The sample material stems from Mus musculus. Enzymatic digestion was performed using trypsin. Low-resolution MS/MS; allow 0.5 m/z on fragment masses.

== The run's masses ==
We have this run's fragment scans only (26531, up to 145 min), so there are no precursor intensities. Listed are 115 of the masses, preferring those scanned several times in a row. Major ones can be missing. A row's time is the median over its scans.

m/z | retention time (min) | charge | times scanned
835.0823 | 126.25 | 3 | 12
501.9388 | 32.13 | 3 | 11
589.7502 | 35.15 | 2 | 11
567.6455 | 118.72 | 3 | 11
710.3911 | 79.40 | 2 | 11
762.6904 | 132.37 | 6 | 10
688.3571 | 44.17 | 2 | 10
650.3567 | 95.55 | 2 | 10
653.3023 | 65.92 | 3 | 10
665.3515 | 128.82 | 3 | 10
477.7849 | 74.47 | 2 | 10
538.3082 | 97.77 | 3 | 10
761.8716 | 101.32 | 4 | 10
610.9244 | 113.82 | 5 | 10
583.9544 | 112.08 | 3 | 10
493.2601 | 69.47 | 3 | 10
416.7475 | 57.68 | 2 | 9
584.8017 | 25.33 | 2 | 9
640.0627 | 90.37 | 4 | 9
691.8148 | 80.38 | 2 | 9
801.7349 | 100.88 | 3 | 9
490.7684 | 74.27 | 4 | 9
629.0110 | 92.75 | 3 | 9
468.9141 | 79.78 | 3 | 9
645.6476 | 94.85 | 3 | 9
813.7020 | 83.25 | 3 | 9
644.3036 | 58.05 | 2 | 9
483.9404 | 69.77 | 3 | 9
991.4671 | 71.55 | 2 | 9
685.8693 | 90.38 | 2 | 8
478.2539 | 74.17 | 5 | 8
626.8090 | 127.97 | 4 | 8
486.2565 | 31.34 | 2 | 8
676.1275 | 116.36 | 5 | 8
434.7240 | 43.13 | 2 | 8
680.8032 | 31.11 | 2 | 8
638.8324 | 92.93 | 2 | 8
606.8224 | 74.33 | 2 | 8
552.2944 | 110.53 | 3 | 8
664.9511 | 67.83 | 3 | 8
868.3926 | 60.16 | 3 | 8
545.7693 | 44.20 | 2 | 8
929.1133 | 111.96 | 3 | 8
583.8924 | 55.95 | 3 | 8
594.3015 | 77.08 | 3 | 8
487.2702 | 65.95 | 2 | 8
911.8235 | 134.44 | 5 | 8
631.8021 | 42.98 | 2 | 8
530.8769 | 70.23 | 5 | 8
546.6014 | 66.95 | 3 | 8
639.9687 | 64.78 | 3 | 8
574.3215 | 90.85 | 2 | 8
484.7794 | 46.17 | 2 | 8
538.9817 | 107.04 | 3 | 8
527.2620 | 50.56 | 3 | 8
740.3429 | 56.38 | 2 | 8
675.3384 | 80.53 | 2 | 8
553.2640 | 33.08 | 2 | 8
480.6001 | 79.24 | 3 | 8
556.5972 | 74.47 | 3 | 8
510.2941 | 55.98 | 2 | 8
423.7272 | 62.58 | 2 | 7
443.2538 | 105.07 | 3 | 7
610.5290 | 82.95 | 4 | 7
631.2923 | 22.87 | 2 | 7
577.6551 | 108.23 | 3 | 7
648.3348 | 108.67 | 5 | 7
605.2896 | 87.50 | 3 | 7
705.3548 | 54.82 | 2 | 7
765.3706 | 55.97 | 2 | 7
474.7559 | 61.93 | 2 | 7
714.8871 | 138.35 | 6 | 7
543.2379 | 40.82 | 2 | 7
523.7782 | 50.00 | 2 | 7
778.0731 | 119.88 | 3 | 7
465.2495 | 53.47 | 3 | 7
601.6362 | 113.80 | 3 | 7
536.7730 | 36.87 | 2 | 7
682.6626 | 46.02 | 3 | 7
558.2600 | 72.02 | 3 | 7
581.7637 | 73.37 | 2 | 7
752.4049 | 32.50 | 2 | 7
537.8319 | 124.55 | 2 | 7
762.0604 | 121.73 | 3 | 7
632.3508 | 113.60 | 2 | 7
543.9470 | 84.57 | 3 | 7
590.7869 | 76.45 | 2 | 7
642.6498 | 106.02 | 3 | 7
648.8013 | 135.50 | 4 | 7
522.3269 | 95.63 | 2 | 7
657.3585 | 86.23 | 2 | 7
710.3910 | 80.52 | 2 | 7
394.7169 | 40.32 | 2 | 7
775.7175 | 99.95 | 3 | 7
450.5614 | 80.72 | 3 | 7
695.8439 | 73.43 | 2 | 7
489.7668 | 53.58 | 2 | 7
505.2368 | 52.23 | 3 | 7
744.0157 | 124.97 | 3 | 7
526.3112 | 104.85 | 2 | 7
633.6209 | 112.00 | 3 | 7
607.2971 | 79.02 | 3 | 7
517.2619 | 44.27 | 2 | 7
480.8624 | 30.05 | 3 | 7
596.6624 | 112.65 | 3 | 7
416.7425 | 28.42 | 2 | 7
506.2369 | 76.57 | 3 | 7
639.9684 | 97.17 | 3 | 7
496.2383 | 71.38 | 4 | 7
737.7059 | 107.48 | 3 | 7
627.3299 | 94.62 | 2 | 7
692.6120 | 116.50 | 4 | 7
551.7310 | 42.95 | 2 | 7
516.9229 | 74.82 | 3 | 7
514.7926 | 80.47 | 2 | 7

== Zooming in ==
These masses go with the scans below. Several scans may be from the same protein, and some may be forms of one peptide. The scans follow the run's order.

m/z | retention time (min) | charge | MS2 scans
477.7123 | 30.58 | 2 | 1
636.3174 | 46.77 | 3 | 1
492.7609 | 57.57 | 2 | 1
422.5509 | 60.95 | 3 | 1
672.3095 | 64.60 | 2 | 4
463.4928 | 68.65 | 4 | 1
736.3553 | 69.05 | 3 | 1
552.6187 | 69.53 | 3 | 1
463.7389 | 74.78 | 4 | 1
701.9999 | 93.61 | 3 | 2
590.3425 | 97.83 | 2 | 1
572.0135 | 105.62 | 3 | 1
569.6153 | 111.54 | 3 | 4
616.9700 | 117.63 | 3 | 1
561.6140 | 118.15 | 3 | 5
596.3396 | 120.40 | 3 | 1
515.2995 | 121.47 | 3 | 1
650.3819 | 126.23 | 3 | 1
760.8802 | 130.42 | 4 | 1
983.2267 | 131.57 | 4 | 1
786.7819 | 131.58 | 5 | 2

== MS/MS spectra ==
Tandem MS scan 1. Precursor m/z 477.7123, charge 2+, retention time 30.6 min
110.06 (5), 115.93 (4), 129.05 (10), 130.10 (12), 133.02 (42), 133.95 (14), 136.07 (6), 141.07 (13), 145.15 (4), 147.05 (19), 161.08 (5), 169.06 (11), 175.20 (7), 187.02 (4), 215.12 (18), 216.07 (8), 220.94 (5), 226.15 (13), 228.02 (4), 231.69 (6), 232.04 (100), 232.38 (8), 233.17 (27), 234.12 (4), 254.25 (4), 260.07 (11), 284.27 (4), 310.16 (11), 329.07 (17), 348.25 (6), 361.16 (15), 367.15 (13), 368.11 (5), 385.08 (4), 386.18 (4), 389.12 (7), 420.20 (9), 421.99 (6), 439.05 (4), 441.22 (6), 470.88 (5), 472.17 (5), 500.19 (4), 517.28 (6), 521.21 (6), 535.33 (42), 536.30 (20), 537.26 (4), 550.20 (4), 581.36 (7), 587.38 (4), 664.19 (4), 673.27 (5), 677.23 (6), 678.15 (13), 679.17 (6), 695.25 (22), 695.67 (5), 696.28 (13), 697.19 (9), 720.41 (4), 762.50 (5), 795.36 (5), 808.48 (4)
Interpreted peaks: {"147.05": "y1", "310.16": "y2", "367.15": "y3", "535.33": "y5", "695.25": "y6", "260.07": "b2", "420.20": "b3", "129.05": "y1-H2O", "130.10": "y1-NH3", "677.23": "y6-H2O", "133.02": "a1", "232.04": "a2", "136.07": "imm(Y)", "536.30": "y5 M+1"}
Interpretation: C[+57.0215]VC[+57.0215]PAGYK
Confidence in the match: confident
From: Laminin subunit gamma-2 (Lamc2, Q61092)

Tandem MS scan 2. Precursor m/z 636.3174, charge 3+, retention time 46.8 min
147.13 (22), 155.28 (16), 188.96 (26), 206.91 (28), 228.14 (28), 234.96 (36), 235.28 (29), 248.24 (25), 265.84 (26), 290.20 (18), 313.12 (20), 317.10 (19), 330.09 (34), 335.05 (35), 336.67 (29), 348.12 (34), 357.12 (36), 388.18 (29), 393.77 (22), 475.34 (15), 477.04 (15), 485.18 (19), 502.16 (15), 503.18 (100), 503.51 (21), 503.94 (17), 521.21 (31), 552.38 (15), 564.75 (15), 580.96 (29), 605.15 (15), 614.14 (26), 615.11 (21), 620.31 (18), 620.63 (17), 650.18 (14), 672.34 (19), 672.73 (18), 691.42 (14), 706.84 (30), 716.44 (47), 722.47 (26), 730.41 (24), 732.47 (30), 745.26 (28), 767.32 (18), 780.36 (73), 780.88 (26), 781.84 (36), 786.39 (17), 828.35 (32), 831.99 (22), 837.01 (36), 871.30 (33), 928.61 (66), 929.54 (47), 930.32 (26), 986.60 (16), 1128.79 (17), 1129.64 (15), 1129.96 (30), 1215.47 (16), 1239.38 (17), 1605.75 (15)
Interpreted peaks: {"147.13": "y1", "248.24": "y2", "335.05": "y3", "503.18": "y5", "732.47": "y7", "928.61": "y9", "1128.79": "y11", "564.75": "y11²⁺", "672.34": "y13²⁺", "780.36": "y15²⁺", "837.01": "y16²⁺", "234.96": "b2", "348.12": "b3", "477.04": "b4", "317.10": "y3-H2O", "388.18": "y4-H2O", "485.18": "y5-H2O", "706.84": "y14-H2O²⁺", "330.09": "b3-H2O", "206.91": "a2", "929.54": "y9 M+1", "1129.64": "y11 M+1"}
Interpretation: M[+15.9949]SLESSQAEPVKTPASTK
Confidence in the match: confident
From: Proliferation marker protein Ki-67 (Mki67, E9PVX6)

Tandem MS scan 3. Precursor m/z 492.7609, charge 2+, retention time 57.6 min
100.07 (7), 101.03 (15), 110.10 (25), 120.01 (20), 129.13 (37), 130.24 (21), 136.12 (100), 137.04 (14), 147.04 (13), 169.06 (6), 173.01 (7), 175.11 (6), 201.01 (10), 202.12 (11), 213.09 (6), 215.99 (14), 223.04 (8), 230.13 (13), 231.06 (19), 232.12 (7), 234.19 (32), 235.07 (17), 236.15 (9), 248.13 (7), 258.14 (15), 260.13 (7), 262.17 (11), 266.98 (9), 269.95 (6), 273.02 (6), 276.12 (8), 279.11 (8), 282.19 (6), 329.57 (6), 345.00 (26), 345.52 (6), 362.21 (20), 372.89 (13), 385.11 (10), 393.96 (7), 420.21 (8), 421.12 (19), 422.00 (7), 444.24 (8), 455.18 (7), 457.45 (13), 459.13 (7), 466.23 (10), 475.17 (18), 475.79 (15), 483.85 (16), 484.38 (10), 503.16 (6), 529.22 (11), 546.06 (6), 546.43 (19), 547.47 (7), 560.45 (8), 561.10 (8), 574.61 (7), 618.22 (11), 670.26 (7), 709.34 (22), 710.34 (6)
Interpreted peaks: {"147.04": "y1", "234.19": "y2", "362.21": "y3", "475.17": "y4", "546.43": "y5", "709.34": "y6", "276.12": "b2", "129.13": "y1-H2O", "258.14": "b2-H2O", "421.12": "b3-H2O", "101.03": "a1", "248.13": "a2", "483.85": "precursor-H2O²⁺", "120.01": "imm(F)", "136.12": "imm(Y)", "422.00": "b3-H2O M+1", "547.47": "y5 M+1", "710.34": "y6 M+1"}
Interpretation: QFYALQSK
Confidence in the match: confident
From: Neutrophil cytosol factor 4 (Ncf4, P97369)

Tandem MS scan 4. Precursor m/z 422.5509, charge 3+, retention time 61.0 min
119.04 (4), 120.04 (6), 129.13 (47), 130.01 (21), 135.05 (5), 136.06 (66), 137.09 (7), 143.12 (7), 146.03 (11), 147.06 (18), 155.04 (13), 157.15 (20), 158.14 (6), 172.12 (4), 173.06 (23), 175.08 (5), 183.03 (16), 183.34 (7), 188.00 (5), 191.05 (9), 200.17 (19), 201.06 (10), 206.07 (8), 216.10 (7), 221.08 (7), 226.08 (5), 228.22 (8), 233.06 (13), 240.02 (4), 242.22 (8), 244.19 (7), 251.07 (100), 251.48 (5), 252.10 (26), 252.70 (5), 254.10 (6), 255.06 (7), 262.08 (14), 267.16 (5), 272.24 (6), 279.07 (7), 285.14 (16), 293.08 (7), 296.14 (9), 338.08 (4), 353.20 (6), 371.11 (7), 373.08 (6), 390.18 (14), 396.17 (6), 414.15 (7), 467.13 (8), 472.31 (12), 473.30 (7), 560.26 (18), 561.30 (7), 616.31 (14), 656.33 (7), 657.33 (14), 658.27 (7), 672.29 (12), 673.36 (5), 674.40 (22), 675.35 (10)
Interpreted peaks: {"147.06": "y1", "262.08": "y2", "390.18": "y3", "674.40": "y6", "279.07": "b2", "129.13": "y1-H2O", "657.33": "y6-NH3", "251.07": "a2", "560.26": "y5 or b10²⁺", "136.06": "imm(Y)", "658.27": "y6-NH3 M+1", "675.35": "y6 M+1"}
Interpretation: DYEALNGLKDK
Confidence in the match: confident
From: Chitinase-like protein 3 (Chil3, O35744)

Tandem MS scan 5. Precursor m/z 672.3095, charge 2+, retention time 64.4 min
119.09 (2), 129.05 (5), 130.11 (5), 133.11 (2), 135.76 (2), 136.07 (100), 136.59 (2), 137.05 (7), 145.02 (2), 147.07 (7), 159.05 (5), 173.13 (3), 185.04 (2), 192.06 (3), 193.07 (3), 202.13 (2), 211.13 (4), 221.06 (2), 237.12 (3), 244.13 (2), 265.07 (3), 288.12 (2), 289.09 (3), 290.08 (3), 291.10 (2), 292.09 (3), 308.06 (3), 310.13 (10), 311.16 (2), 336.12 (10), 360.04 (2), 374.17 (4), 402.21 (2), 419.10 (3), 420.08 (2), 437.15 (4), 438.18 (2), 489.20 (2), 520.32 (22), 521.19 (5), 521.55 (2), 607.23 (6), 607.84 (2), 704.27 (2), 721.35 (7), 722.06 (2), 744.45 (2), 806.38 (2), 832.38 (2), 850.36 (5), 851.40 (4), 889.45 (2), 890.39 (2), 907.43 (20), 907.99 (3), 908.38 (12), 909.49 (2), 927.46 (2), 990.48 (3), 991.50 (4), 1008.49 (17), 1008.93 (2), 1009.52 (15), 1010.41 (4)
Interpreted peaks: {"147.07": "y1", "310.13": "y2", "520.32": "y4", "607.23": "y5", "721.35": "y6", "850.36": "y7", "907.43": "y8", "1008.49": "y9", "173.13": "b2", "336.12": "b3", "437.15": "b4", "129.05": "y1-H2O", "130.11": "y1-NH3", "292.09": "y2-H2O", "704.27": "y6-NH3", "832.38": "y7-H2O", "889.45": "y8-H2O", "890.39": "y8-NH3", "990.48": "y9-H2O", "991.50": "y9-NH3", "419.10": "b4-H2O", "145.02": "a2", "308.06": "a3", "136.07": "imm(Y)", "438.18": "b4 M+1", "521.19": "y4 M+1"}
Interpretation: DGYTGENSPLYK
Confidence in the match: confident
From: Chitinase-like protein 3 (Chil3, O35744)

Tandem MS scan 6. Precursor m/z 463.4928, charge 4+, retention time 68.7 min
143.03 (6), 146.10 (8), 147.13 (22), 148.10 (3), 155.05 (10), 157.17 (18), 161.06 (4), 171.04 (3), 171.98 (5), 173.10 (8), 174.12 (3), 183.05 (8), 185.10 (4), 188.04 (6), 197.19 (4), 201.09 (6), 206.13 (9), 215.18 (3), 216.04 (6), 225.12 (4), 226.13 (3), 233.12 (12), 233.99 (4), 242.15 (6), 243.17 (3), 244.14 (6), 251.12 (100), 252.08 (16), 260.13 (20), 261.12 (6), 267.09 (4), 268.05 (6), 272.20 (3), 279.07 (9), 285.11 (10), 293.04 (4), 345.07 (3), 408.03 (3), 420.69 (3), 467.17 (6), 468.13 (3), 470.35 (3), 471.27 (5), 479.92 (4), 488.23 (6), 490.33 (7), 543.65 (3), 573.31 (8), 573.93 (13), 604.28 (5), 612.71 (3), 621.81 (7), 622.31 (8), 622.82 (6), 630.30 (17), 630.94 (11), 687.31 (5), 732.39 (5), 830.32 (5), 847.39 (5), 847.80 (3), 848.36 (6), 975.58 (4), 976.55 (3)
Relative to scan 4, the neutral mass is about 585.31 Da heavier. The peaks in common include scan 4's b2 and y1. Shifted by that mass: scan 4's y2 to 847.39 (y7 here), y3 to 975.58 (y8 here).
Interpreted peaks: {"147.13": "y1", "260.13": "y2", "490.33": "y4", "604.28": "y5", "732.39": "y6", "847.39": "y7", "975.58": "y8", "630.30": "y11²⁺", "279.07": "b2", "408.03": "b3", "251.12": "a2", "976.55": "y8 M+1"}
Interpretation: DYEALNGLKDKNTELK
Confidence in the match: confident
From: Chitinase-like protein 3 (Chil3, O35744)

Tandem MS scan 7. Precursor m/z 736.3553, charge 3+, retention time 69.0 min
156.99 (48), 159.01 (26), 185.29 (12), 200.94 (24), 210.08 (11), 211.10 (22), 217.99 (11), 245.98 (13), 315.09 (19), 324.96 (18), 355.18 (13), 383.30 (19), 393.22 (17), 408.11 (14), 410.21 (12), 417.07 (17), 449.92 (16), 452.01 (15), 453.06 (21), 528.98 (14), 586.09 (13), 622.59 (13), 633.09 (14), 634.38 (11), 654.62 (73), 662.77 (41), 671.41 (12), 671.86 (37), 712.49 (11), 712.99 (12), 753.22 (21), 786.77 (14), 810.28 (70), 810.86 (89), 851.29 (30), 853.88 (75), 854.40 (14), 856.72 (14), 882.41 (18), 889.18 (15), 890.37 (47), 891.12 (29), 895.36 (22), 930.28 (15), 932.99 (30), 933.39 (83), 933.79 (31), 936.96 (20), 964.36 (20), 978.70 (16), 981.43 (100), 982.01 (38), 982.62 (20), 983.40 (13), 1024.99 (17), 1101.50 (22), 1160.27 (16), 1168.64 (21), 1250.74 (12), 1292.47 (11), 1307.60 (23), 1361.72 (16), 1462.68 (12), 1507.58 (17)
Interpreted peaks: {"417.07": "y3", "662.77": "y10²⁺", "712.49": "y11²⁺", "810.86": "y13²⁺", "853.88": "y14²⁺", "933.39": "y16²⁺", "622.59": "y16³⁺", "981.43": "y17²⁺", "654.62": "y17³⁺", "1024.99": "y18²⁺", "159.01": "b2", "245.98": "b3", "156.99": "y1-H2O", "671.41": "y5-NH3", "1307.60": "y10-NH3", "217.99": "a3"}
Interpretation: SASPSASPVVC[+57.0215]YQANRDELR
Confidence in the match: fairly confident
From: Follistatin-related protein 1 (Fstl1, Q62356)

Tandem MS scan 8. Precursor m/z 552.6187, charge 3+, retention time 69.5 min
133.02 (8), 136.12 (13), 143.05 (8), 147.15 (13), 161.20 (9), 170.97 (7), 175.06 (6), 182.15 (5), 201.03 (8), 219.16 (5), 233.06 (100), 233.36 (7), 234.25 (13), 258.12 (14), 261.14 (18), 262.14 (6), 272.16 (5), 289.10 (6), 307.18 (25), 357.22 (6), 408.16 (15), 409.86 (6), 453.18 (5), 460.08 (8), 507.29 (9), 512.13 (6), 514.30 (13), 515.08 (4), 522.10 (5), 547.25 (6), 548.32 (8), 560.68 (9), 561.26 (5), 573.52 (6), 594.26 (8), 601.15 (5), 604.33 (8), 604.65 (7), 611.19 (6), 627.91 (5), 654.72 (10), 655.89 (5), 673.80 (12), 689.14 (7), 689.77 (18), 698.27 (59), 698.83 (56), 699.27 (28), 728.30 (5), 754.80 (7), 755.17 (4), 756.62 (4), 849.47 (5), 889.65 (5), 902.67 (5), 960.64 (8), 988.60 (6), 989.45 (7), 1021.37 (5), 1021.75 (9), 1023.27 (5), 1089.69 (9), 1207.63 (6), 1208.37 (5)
Interpreted peaks: {"147.15": "y1", "307.18": "y2", "408.16": "y3", "507.29": "y4", "594.26": "y5", "849.47": "y7", "560.68": "y10²⁺", "1207.63": "y11", "604.33": "y11²⁺", "654.72": "y12²⁺", "698.27": "y13²⁺", "261.14": "b2", "233.06": "a2"}
Interpretation: FLSTSVGDRVSVTC[+57.0215]K
Confidence in the match: confident
From: Ig kappa chain V region Mem5 (P84750)

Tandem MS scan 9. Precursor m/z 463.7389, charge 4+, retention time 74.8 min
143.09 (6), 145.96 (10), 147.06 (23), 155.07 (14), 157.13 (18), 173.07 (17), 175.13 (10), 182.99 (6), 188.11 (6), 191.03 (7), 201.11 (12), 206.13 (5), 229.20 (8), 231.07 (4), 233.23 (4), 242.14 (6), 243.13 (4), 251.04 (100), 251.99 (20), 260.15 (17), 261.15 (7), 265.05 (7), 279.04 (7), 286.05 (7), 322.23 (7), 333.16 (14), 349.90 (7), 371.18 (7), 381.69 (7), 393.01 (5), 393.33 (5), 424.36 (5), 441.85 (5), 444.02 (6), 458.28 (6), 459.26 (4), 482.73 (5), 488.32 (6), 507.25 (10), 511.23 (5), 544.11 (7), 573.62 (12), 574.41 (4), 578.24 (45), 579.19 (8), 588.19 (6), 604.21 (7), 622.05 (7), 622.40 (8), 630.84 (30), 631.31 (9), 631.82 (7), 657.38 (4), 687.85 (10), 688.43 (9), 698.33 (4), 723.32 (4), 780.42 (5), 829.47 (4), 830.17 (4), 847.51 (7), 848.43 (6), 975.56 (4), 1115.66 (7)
Compared with scan 6, this peptide measures about 0.98 Da heavier. Recurring here: scan 6's b2, y1, y2, y5, y7 and y8.
Interpreted peaks: {"147.06": "y1", "260.15": "y2", "604.21": "y5", "847.51": "y7", "975.56": "y8", "488.32": "y8²⁺", "573.62": "y10²⁺", "630.84": "y11²⁺", "687.85": "y12²⁺", "279.04": "b2", "242.14": "y2-H2O", "371.18": "y3-H2O", "829.47": "y7-H2O", "251.04": "a2"}
Interpretation: DYEALN[+0.9840]GLKDKNTELK
Confidence in the match: fairly confident
From: Chitinase-like protein 3 (Chil3, O35744)

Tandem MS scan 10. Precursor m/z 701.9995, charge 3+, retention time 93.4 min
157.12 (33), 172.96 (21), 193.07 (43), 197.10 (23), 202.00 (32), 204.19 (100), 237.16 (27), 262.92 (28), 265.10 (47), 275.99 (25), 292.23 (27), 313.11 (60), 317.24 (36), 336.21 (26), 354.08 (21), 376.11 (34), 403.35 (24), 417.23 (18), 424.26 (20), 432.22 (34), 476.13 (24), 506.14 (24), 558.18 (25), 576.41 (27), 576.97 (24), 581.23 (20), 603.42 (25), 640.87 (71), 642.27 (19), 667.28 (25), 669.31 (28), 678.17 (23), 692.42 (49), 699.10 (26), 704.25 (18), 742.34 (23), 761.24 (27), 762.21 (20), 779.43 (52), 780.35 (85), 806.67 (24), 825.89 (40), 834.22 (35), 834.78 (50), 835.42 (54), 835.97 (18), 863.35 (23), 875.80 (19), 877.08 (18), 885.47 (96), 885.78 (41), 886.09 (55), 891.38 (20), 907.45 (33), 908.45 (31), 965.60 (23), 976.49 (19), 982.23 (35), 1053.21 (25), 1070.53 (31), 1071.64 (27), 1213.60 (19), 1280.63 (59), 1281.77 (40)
Relative to scan 5, this peptide measures about 760.37 Da heavier. Recurring here: that scan's b2 and b3. Shifted by that mass: that scan's y1 to 907.45 (y8 here), y2 to 1070.53 (y9 here), y4 to 1280.63 (y11 here).
Interpreted peaks: {"204.19": "y2", "317.24": "y3", "432.22": "y4", "692.42": "y6", "779.43": "y7", "907.45": "y8", "1070.53": "y9", "1280.63": "y11", "640.87": "y11²⁺", "834.78": "y15²⁺", "172.96": "b2", "336.21": "b3", "476.13": "b5-H2O", "1281.77": "y11 M+1"}
Interpretation: DGYTGENSPLYKSPYDIGK
Confidence in the match: confident
From: Chitinase-like protein 3 (Chil3, O35744)

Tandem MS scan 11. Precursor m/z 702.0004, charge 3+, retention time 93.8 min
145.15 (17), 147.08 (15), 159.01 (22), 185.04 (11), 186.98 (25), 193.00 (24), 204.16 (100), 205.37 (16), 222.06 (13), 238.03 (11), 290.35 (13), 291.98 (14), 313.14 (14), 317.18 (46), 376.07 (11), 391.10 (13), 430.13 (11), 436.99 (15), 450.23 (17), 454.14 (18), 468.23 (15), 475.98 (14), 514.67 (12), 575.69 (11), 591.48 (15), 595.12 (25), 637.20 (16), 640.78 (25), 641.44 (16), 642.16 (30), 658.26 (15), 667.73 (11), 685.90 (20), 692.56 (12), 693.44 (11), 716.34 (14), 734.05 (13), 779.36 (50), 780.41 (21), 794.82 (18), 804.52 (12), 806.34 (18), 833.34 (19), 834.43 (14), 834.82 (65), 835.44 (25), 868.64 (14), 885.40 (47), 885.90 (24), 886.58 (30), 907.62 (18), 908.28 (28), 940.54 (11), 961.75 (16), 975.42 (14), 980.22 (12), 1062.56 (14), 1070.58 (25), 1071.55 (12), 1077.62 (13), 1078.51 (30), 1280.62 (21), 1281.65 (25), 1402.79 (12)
The same precursor as scan 10 and at about the same time. Recurring here: scan 10's y3, y6, y7, y8, y9, y11, y11²⁺ and y15²⁺.
Interpreted peaks: {"147.08": "y1", "204.16": "y2", "317.18": "y3", "692.56": "y6", "779.36": "y7", "907.62": "y8", "1070.58": "y9", "1280.62": "y11", "640.78": "y11²⁺", "834.82": "y15²⁺", "436.99": "b4", "186.98": "y2-NH3", "595.12": "y5 or a6", "806.34": "b8-H2O or y14²⁺", "885.40": "y16²⁺ or b16-H2O²⁺", "780.41": "y7 M+1", "1071.55": "y9 M+1"}
Interpretation: DGYTGENSPLYKSPYDIGK
Confidence in the match: confident
From: Chitinase-like protein 3 (Chil3, O35744)

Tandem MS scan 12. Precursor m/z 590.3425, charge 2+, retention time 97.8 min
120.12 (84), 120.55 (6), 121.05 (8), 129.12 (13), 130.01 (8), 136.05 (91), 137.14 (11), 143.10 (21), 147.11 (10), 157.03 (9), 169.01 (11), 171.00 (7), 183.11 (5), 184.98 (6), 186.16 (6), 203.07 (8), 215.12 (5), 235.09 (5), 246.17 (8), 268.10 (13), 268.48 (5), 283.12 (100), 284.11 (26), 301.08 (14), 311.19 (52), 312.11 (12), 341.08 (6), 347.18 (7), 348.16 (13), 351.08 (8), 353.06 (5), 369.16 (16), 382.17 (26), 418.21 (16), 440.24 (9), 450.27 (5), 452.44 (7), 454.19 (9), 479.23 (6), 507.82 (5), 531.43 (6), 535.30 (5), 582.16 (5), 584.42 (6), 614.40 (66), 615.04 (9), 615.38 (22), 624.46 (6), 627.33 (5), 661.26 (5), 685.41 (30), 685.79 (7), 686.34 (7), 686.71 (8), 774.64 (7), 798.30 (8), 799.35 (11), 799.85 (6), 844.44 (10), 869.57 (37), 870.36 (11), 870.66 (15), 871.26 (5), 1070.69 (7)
Interpreted peaks: {"147.11": "y1", "246.17": "y2", "347.18": "y3", "418.21": "y4", "614.40": "y6", "685.41": "y7", "869.57": "y9", "311.19": "b2", "382.17": "b3", "129.12": "y1-H2O", "507.82": "y10-H2O²⁺", "283.12": "a2", "136.05": "imm(Y)"}
Interpretation: FYALAPVATVK
Confidence in the match: confident
From: Gastric triacylglycerol lipase (Lipf, Q9CPP7)

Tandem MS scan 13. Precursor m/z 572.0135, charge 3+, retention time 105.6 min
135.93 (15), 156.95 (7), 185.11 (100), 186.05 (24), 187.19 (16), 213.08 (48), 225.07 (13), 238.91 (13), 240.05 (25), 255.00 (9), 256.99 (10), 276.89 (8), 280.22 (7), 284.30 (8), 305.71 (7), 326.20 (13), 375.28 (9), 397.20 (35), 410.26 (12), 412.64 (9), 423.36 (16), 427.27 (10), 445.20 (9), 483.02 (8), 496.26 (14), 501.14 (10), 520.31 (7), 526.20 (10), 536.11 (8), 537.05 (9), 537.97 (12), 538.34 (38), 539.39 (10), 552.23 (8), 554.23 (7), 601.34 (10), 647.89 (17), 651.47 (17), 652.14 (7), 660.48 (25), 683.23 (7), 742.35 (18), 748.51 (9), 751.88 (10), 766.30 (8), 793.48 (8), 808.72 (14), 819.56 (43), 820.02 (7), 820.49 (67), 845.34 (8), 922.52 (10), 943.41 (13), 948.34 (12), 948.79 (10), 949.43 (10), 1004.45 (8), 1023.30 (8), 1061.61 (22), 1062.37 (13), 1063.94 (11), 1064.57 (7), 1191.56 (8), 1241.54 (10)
Interpreted peaks: {"375.28": "y3", "538.34": "y4", "651.47": "y5", "819.56": "y7", "410.26": "y7²⁺", "948.34": "y8", "1061.61": "y9", "751.88": "y13²⁺", "213.08": "b2", "326.20": "b3", "397.20": "b4", "156.95": "y1-H2O", "520.31": "y4-H2O", "748.51": "b7-H2O", "185.11": "a2", "135.93": "imm(Y)", "539.39": "y4 M+1"}
Interpretation: VLLAQKLEPAIYVTR
Confidence in the match: confident
From: Proliferation marker protein Ki-67 (Mki67, E9PVX6)

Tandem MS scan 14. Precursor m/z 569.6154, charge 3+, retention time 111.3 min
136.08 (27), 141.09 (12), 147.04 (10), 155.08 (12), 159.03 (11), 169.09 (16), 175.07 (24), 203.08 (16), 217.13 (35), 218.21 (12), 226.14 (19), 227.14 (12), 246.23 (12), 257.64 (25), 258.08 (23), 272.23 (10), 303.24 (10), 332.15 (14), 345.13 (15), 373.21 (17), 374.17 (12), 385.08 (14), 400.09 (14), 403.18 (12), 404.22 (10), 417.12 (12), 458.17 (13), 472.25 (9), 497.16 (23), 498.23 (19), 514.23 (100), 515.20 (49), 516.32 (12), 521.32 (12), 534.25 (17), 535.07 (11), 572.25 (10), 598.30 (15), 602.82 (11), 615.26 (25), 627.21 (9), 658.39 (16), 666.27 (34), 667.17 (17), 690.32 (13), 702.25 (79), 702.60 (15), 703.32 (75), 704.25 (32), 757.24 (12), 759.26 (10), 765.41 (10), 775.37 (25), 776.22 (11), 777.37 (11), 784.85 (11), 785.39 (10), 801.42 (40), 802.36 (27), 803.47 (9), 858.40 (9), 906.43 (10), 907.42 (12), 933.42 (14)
Interpreted peaks: {"175.07": "y1", "417.12": "y3", "514.23": "y4", "257.64": "y4²⁺", "615.26": "y5", "702.25": "y6", "801.42": "y7", "373.21": "b4", "775.37": "b8", "906.43": "b9", "497.16": "y4-NH3", "598.30": "y5-NH3", "345.13": "a4", "776.22": "b8 M+1"}
Interpretation: FGPAPFSAMVSTPQNR
Confidence in the match: confident
From: Chitinase-like protein 3 (Chil3, O35744)

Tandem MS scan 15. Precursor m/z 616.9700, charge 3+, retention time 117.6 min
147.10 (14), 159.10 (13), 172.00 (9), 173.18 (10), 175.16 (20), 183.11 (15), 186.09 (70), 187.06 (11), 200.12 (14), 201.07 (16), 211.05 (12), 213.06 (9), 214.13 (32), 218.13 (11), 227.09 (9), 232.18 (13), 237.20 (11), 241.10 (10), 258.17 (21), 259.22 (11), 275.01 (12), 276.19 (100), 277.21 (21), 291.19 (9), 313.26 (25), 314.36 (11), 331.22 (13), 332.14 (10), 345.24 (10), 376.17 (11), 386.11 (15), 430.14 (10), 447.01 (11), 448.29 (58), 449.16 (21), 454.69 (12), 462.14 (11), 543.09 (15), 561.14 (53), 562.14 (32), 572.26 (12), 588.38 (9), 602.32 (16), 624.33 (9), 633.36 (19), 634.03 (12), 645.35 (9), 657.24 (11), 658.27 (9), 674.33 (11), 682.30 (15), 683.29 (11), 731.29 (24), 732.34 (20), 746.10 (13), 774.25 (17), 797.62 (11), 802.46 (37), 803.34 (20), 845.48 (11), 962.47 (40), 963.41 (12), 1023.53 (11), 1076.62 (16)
Interpreted peaks: {"175.16": "y1", "276.19": "y2", "448.29": "y4", "561.14": "y5", "674.33": "y6", "731.29": "y7", "802.46": "y8", "962.47": "y9", "214.13": "b2", "313.26": "b3", "588.38": "b11²⁺", "258.17": "y2-H2O", "186.09": "a2", "449.16": "y4 M+1", "803.34": "y8 M+1", "963.41": "y9 M+1"}
Interpretation: NVVSENMLC[+57.0215]AGIIGDTR
Confidence in the match: confident
From: Vitamin K-dependent protein C (Proc, P33587)

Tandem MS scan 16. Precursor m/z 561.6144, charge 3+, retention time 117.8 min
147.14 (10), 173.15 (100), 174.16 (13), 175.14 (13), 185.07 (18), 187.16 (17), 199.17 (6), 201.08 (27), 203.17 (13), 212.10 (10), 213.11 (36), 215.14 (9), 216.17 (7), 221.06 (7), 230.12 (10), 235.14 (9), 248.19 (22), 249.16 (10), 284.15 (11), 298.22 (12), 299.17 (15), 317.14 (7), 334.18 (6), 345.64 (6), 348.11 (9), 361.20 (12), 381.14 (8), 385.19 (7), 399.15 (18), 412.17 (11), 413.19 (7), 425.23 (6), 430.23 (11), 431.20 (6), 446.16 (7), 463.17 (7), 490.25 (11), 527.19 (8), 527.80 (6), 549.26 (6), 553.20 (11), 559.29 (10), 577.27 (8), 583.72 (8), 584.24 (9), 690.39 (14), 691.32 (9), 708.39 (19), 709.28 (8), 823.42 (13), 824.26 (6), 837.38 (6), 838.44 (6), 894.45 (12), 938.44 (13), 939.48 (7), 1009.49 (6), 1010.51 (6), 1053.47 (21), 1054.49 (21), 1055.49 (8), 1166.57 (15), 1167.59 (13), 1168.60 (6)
Interpreted peaks: {"147.14": "y1", "463.17": "y8²⁺", "1053.47": "y9", "527.19": "y9²⁺", "203.17": "b2", "399.15": "b4", "185.07": "b2-H2O", "284.15": "b3-H2O", "381.14": "b4-H2O", "175.14": "a2", "1166.57": "y10-H2O or b11-NH3"}
Interpretation: SDVPVMQSNPKQHSK via the M+1 peak
Confidence in the match: doubtful

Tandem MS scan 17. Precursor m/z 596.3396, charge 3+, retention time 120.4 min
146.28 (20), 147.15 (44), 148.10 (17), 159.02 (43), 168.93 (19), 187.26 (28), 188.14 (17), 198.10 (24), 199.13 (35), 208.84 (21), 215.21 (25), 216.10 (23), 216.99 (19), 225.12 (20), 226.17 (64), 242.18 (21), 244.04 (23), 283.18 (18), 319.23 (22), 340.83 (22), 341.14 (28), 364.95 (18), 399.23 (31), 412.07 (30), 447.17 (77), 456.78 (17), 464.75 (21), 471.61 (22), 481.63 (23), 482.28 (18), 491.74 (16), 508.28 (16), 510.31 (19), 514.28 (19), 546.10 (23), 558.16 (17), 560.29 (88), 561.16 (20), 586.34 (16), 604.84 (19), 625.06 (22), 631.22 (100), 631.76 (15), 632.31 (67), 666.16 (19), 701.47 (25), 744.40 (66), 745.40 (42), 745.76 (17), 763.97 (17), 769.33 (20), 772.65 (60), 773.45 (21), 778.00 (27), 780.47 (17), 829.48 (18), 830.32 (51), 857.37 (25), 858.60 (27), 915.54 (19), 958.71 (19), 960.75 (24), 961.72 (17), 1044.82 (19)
Interpreted peaks: {"147.15": "y1", "447.17": "y4", "560.29": "y5", "631.22": "y6", "744.40": "y7", "857.37": "y8", "958.71": "y9", "772.65": "y14²⁺", "558.16": "y15³⁺", "244.04": "b2", "701.47": "b6", "829.48": "b7", "341.14": "b3-NH3", "159.02": "imm(W)", "561.16": "y5 M+1"}
Interpretation: DKNTELKTLLAIGGWK
Confidence in the match: confident
From: Chitinase-like protein 3 (Chil3, O35744)

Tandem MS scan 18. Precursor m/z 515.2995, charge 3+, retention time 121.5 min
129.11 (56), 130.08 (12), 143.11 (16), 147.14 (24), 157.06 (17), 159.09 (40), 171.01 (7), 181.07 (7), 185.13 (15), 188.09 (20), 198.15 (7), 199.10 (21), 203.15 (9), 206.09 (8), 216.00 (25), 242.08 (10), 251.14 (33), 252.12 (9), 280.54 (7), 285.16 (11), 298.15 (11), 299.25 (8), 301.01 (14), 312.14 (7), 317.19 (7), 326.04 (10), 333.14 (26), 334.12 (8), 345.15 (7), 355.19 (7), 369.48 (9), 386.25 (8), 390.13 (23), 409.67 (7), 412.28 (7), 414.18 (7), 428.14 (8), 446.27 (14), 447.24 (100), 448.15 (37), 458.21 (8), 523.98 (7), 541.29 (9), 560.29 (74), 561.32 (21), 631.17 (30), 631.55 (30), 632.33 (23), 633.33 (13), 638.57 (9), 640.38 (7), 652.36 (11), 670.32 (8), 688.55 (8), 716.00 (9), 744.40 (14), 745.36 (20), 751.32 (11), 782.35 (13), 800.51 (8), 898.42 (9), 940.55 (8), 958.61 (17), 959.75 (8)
Relative to scan 17, this peptide measures about 243.12 Da lighter. The peaks in common include scan 17's y1, y4, y5, y6, y7 and y9. Shifted by that mass: scan 17's b6 to 458.21 (b4 here).
Interpreted peaks: {"147.14": "y1", "333.14": "y2", "390.13": "y3", "447.24": "y4", "560.29": "y5", "280.54": "y5²⁺", "631.55": "y6", "744.40": "y7", "958.61": "y9", "216.00": "b2", "345.15": "b3", "458.21": "b4", "800.51": "b7", "129.11": "y1-H2O", "198.15": "b2-H2O", "199.10": "b2-NH3", "670.32": "b6-NH3", "188.09": "a2", "317.19": "a3", "159.09": "imm(W)", "448.15": "y4 M+1", "561.32": "y5 M+1", "959.75": "y9 M+1"}
Interpretation: NTELKTLLAIGGWK
Confidence in the match: confident
From: Chitinase-like protein 3 (Chil3, O35744) (or a close relative)

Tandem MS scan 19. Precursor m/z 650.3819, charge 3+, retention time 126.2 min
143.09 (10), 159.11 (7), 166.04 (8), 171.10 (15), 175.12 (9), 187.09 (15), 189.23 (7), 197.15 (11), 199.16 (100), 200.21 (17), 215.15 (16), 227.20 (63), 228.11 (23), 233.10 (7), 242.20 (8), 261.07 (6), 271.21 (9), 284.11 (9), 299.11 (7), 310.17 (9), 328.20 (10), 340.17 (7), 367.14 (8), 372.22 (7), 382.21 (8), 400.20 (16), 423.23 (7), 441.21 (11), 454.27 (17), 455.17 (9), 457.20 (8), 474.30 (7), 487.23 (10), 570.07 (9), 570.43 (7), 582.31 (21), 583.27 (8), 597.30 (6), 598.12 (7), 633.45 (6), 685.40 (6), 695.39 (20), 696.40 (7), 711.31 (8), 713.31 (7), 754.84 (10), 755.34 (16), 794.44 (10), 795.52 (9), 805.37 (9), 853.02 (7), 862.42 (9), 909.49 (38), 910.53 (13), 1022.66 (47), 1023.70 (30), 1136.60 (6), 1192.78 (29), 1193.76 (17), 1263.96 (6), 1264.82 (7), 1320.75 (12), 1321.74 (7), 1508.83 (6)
Interpreted peaks: {"310.17": "y2", "367.14": "y3", "454.27": "y4", "582.31": "y5", "695.39": "y6", "794.44": "y7", "909.49": "y8", "1022.66": "y9", "1192.78": "y11", "597.30": "y11²⁺", "1320.75": "y13", "711.31": "y14²⁺", "1508.83": "y15", "755.34": "y15²⁺", "805.37": "y16²⁺", "862.42": "y17²⁺", "227.20": "b2", "340.17": "b3", "853.02": "y17-H2O²⁺", "423.23": "b4-H2O", "199.16": "a2", "441.21": "b4 or y13³⁺", "583.27": "y5 M+1", "696.40": "y6 M+1", "910.53": "y8 M+1", "1023.70": "y9 M+1", "1193.76": "y11 M+1", "1321.74": "y13 M+1"}
Interpretation: LLLTSTGAGIIDVIKSGYK
Confidence in the match: confident
From: Chitinase-like protein 3 (Chil3, O35744)

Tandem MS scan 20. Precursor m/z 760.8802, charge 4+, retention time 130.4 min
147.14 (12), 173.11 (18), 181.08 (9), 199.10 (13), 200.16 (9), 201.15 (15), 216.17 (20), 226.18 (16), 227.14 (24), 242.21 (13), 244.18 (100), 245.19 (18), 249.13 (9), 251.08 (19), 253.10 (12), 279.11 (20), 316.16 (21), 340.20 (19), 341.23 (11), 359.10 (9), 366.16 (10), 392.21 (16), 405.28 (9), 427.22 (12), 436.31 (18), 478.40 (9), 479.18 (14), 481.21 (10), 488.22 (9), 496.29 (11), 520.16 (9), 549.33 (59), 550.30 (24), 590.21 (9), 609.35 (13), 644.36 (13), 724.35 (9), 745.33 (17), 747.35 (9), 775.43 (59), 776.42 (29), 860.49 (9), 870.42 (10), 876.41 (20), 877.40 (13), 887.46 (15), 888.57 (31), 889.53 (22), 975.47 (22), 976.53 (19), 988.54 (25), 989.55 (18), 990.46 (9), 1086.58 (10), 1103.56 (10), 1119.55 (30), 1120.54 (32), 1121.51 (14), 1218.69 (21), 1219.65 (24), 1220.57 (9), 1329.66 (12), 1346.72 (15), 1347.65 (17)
Interpreted peaks: {"147.14": "y1", "244.18": "y2", "359.10": "y3", "496.29": "y4", "609.35": "y5", "724.35": "y6", "887.46": "y7", "988.54": "y8", "1119.55": "y9", "1218.69": "y10", "1346.72": "y11", "436.31": "b4", "549.33": "b5", "775.43": "b7", "888.57": "b8", "975.47": "b9", "488.22": "b9²⁺", "1103.56": "b10", "226.18": "y2-H2O", "227.14": "y2-NH3", "1329.66": "y11-NH3", "1086.58": "b10-NH3", "860.49": "a8 or y14-H2O²⁺", "870.42": "y7-NH3 or b8-H2O", "550.30": "b5 M+1", "776.42": "b7 M+1", "889.53": "b8 M+1", "989.55": "y8 M+1"}
Interpretation: SGYKIPELSQSLDYIQVMTYDLHDPK
Confidence in the match: confident
From: Chitinase-like protein 3 (Chil3, O35744) (or a close relative)

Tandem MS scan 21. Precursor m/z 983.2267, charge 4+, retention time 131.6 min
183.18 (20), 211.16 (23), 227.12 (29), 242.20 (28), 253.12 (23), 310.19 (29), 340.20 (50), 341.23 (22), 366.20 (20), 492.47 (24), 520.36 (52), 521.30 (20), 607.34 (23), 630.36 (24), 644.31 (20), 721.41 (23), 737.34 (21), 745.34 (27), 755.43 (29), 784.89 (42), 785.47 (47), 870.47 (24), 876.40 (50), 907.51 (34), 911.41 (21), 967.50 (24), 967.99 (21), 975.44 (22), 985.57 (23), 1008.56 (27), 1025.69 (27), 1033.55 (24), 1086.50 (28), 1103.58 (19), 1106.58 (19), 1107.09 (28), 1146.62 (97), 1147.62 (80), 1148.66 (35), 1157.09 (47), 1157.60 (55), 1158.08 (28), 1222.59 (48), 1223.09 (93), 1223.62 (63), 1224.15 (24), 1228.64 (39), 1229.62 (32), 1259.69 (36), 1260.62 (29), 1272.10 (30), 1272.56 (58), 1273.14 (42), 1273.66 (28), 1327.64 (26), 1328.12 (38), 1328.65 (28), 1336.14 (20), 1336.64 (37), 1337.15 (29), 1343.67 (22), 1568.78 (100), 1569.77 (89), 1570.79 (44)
Compared with scan 5, the neutral mass is about 2586.27 Da heavier. Recurring here: that scan's y2, y4, y5, y6, y8 and y9.
Interpreted peaks: {"310.19": "y2", "520.36": "y4", "607.34": "y5", "721.41": "y6", "907.51": "y8", "1008.56": "y9", "1228.64": "y11", "1343.67": "y12", "1568.78": "y14", "784.89": "y14²⁺", "967.50": "y17²⁺", "1106.58": "y19²⁺", "1157.09": "y20²⁺", "1222.59": "y21²⁺", "1272.56": "y22²⁺", "1336.14": "y23²⁺", "1273.14": "y33³⁺", "211.16": "b2", "340.20": "b3", "755.43": "b7", "492.47": "b9²⁺", "1146.62": "b10", "1259.69": "b11", "630.36": "b11²⁺", "737.34": "b7-H2O", "183.18": "a2", "521.30": "y4 M+1", "1147.62": "b10 M+1", "1229.62": "y11 M+1", "1260.62": "b11 M+1", "1569.77": "y14 M+1"}
Interpretation: IPELSQSLDYIQVMTYDLHDPKDGYTGENSPLYK
Confidence in the match: confident
From: Chitinase-like protein 3 (Chil3, O35744)

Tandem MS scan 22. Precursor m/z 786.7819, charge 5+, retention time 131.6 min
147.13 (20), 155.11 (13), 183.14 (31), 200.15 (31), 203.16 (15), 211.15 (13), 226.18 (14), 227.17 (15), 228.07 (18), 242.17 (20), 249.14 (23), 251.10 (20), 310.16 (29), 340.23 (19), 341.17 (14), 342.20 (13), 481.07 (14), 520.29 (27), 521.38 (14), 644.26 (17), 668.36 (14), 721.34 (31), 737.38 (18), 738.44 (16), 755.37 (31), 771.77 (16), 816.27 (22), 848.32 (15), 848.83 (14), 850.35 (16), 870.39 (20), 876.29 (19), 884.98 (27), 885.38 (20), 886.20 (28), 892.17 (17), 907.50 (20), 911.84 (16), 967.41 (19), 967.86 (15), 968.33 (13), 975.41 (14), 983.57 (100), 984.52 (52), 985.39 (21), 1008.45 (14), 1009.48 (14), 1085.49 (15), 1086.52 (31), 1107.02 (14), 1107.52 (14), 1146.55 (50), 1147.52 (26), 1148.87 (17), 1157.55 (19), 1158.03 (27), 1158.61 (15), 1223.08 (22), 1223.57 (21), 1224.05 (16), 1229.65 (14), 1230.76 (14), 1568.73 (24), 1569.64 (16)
The same neutral mass as scan 21, at another charge and at about the same time. The peaks in common include scan 21's b10, y2, y4, y6, y8, y9, y14 and y17²⁺.
Interpreted peaks: {"147.13": "y1", "310.16": "y2", "520.29": "y4", "721.34": "y6", "850.35": "y7", "907.50": "y8", "1008.45": "y9", "1568.73": "y14", "967.41": "y17²⁺", "771.77": "y20³⁺", "211.15": "b2", "340.23": "b3", "668.36": "b6", "755.37": "b7", "983.57": "b9", "1146.55": "b10", "737.38": "b7-H2O", "183.14": "a2", "984.52": "b9 M+1", "1147.52": "b10 M+1", "1569.64": "y14 M+1"}
Interpretation: IPELSQSLDYIQVMTYDLHDPKDGYTGENSPLYK
Confidence in the match: confident
From: Chitinase-like protein 3 (Chil3, O35744)

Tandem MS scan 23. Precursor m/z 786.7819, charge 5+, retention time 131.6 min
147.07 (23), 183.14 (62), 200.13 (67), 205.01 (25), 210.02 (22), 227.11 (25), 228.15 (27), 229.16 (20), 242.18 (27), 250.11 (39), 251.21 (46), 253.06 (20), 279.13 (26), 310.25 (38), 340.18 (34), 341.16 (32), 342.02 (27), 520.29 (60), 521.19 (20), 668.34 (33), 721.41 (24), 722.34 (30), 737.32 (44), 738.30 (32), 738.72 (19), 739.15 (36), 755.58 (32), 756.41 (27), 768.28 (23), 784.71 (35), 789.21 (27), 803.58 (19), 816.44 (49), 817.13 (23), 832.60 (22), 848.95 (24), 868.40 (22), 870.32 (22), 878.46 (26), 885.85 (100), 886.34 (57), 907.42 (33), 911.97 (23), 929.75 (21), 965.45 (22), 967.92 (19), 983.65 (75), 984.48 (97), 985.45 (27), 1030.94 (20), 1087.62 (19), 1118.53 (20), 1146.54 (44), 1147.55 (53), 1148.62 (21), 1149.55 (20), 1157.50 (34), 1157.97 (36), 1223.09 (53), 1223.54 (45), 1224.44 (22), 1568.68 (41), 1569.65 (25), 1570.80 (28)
Same precursor as scan 22 and at about the same time. Shared peaks include scan 22's b6, b10, y1, y2, y4, y6, y8 and y14.
Interpreted peaks: {"147.07": "y1", "310.25": "y2", "520.29": "y4", "721.41": "y6", "907.42": "y8", "1568.68": "y14", "967.92": "y17²⁺", "1157.50": "y20²⁺", "340.18": "b3", "227.11": "b4²⁺", "668.34": "b6", "868.40": "b8", "1146.54": "b10", "737.32": "b7-H2O", "965.45": "b9-H2O", "183.14": "a2", "1118.53": "a10", "521.19": "y4 M+1", "1569.65": "y14 M+1"}
Interpretation: IPELSQSLDYIQVMTYDLHDPKDGYTGENSPLYK
Confidence in the match: fairly confident
From: Chitinase-like protein 3 (Chil3, O35744)

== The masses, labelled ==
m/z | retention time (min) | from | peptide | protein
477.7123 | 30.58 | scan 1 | C[+57.0215]VC[+57.0215]PAGYK | Lamc2
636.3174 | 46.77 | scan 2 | M[+15.9949]SLESSQAEPVKTPASTK | Mki67
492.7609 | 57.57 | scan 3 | QFYALQSK | Ncf4
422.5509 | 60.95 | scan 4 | DYEALNGLKDK | Chil3
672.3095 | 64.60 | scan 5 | DGYTGENSPLYK | Chil3
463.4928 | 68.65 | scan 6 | DYEALNGLKDKNTELK | Chil3
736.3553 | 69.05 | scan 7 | SASPSASPVVC[+57.0215]YQANRDELR | Fstl1
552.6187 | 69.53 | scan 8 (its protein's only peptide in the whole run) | FLSTSVGDRVSVTC[+57.0215]K | Ig kappa chain V region Mem5 (P84750) (rests on one peptide)
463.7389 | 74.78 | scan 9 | DYEALN[+0.9840]GLKDKNTELK | Chil3
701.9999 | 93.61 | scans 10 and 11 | DGYTGENSPLYKSPYDIGK | Chil3
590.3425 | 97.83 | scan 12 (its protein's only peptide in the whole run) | FYALAPVATVK | Lipf (rests on one peptide)
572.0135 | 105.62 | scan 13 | VLLAQKLEPAIYVTR | Mki67
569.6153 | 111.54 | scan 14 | FGPAPFSAMVSTPQNR | Chil3
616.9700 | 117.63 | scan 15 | NVVSENMLC[+57.0215]AGIIGDTR | Proc
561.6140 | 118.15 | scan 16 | SDVPVMQSNPKQHSK via the M+1 peak (only a guess) | -
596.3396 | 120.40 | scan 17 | DKNTELKTLLAIGGWK | Chil3
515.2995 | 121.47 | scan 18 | NTELKTLLAIGGWK | Chil3 (or a close relative)
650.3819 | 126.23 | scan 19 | LLLTSTGAGIIDVIKSGYK | Chil3
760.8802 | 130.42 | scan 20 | SGYKIPELSQSLDYIQVMTYDLHDPK | Chil3 (or a close relative)
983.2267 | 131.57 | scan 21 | IPELSQSLDYIQVMTYDLHDPKDGYTGENSPLYK | Chil3
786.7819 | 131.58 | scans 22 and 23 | IPELSQSLDYIQVMTYDLHDPKDGYTGENSPLYK | Chil3

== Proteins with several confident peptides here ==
- Scans 2 and 13: 2 peptides of Proliferation marker protein Ki-67 (Mki67, E9PVX6). These scans cover residues 1351-1368 and 2364-2378 of its 3177 residues.
- Scans 4, 5, 6, 9, 10, 11, 14, 17, 18, 19, 20, 21, 22 and 23: 10 peptides of Chitinase-like protein 3 (Chil3, O35744). These scans cover residues 76-116 and 178-237 of its 398 residues. 2 of the peptides could also come from a close relative.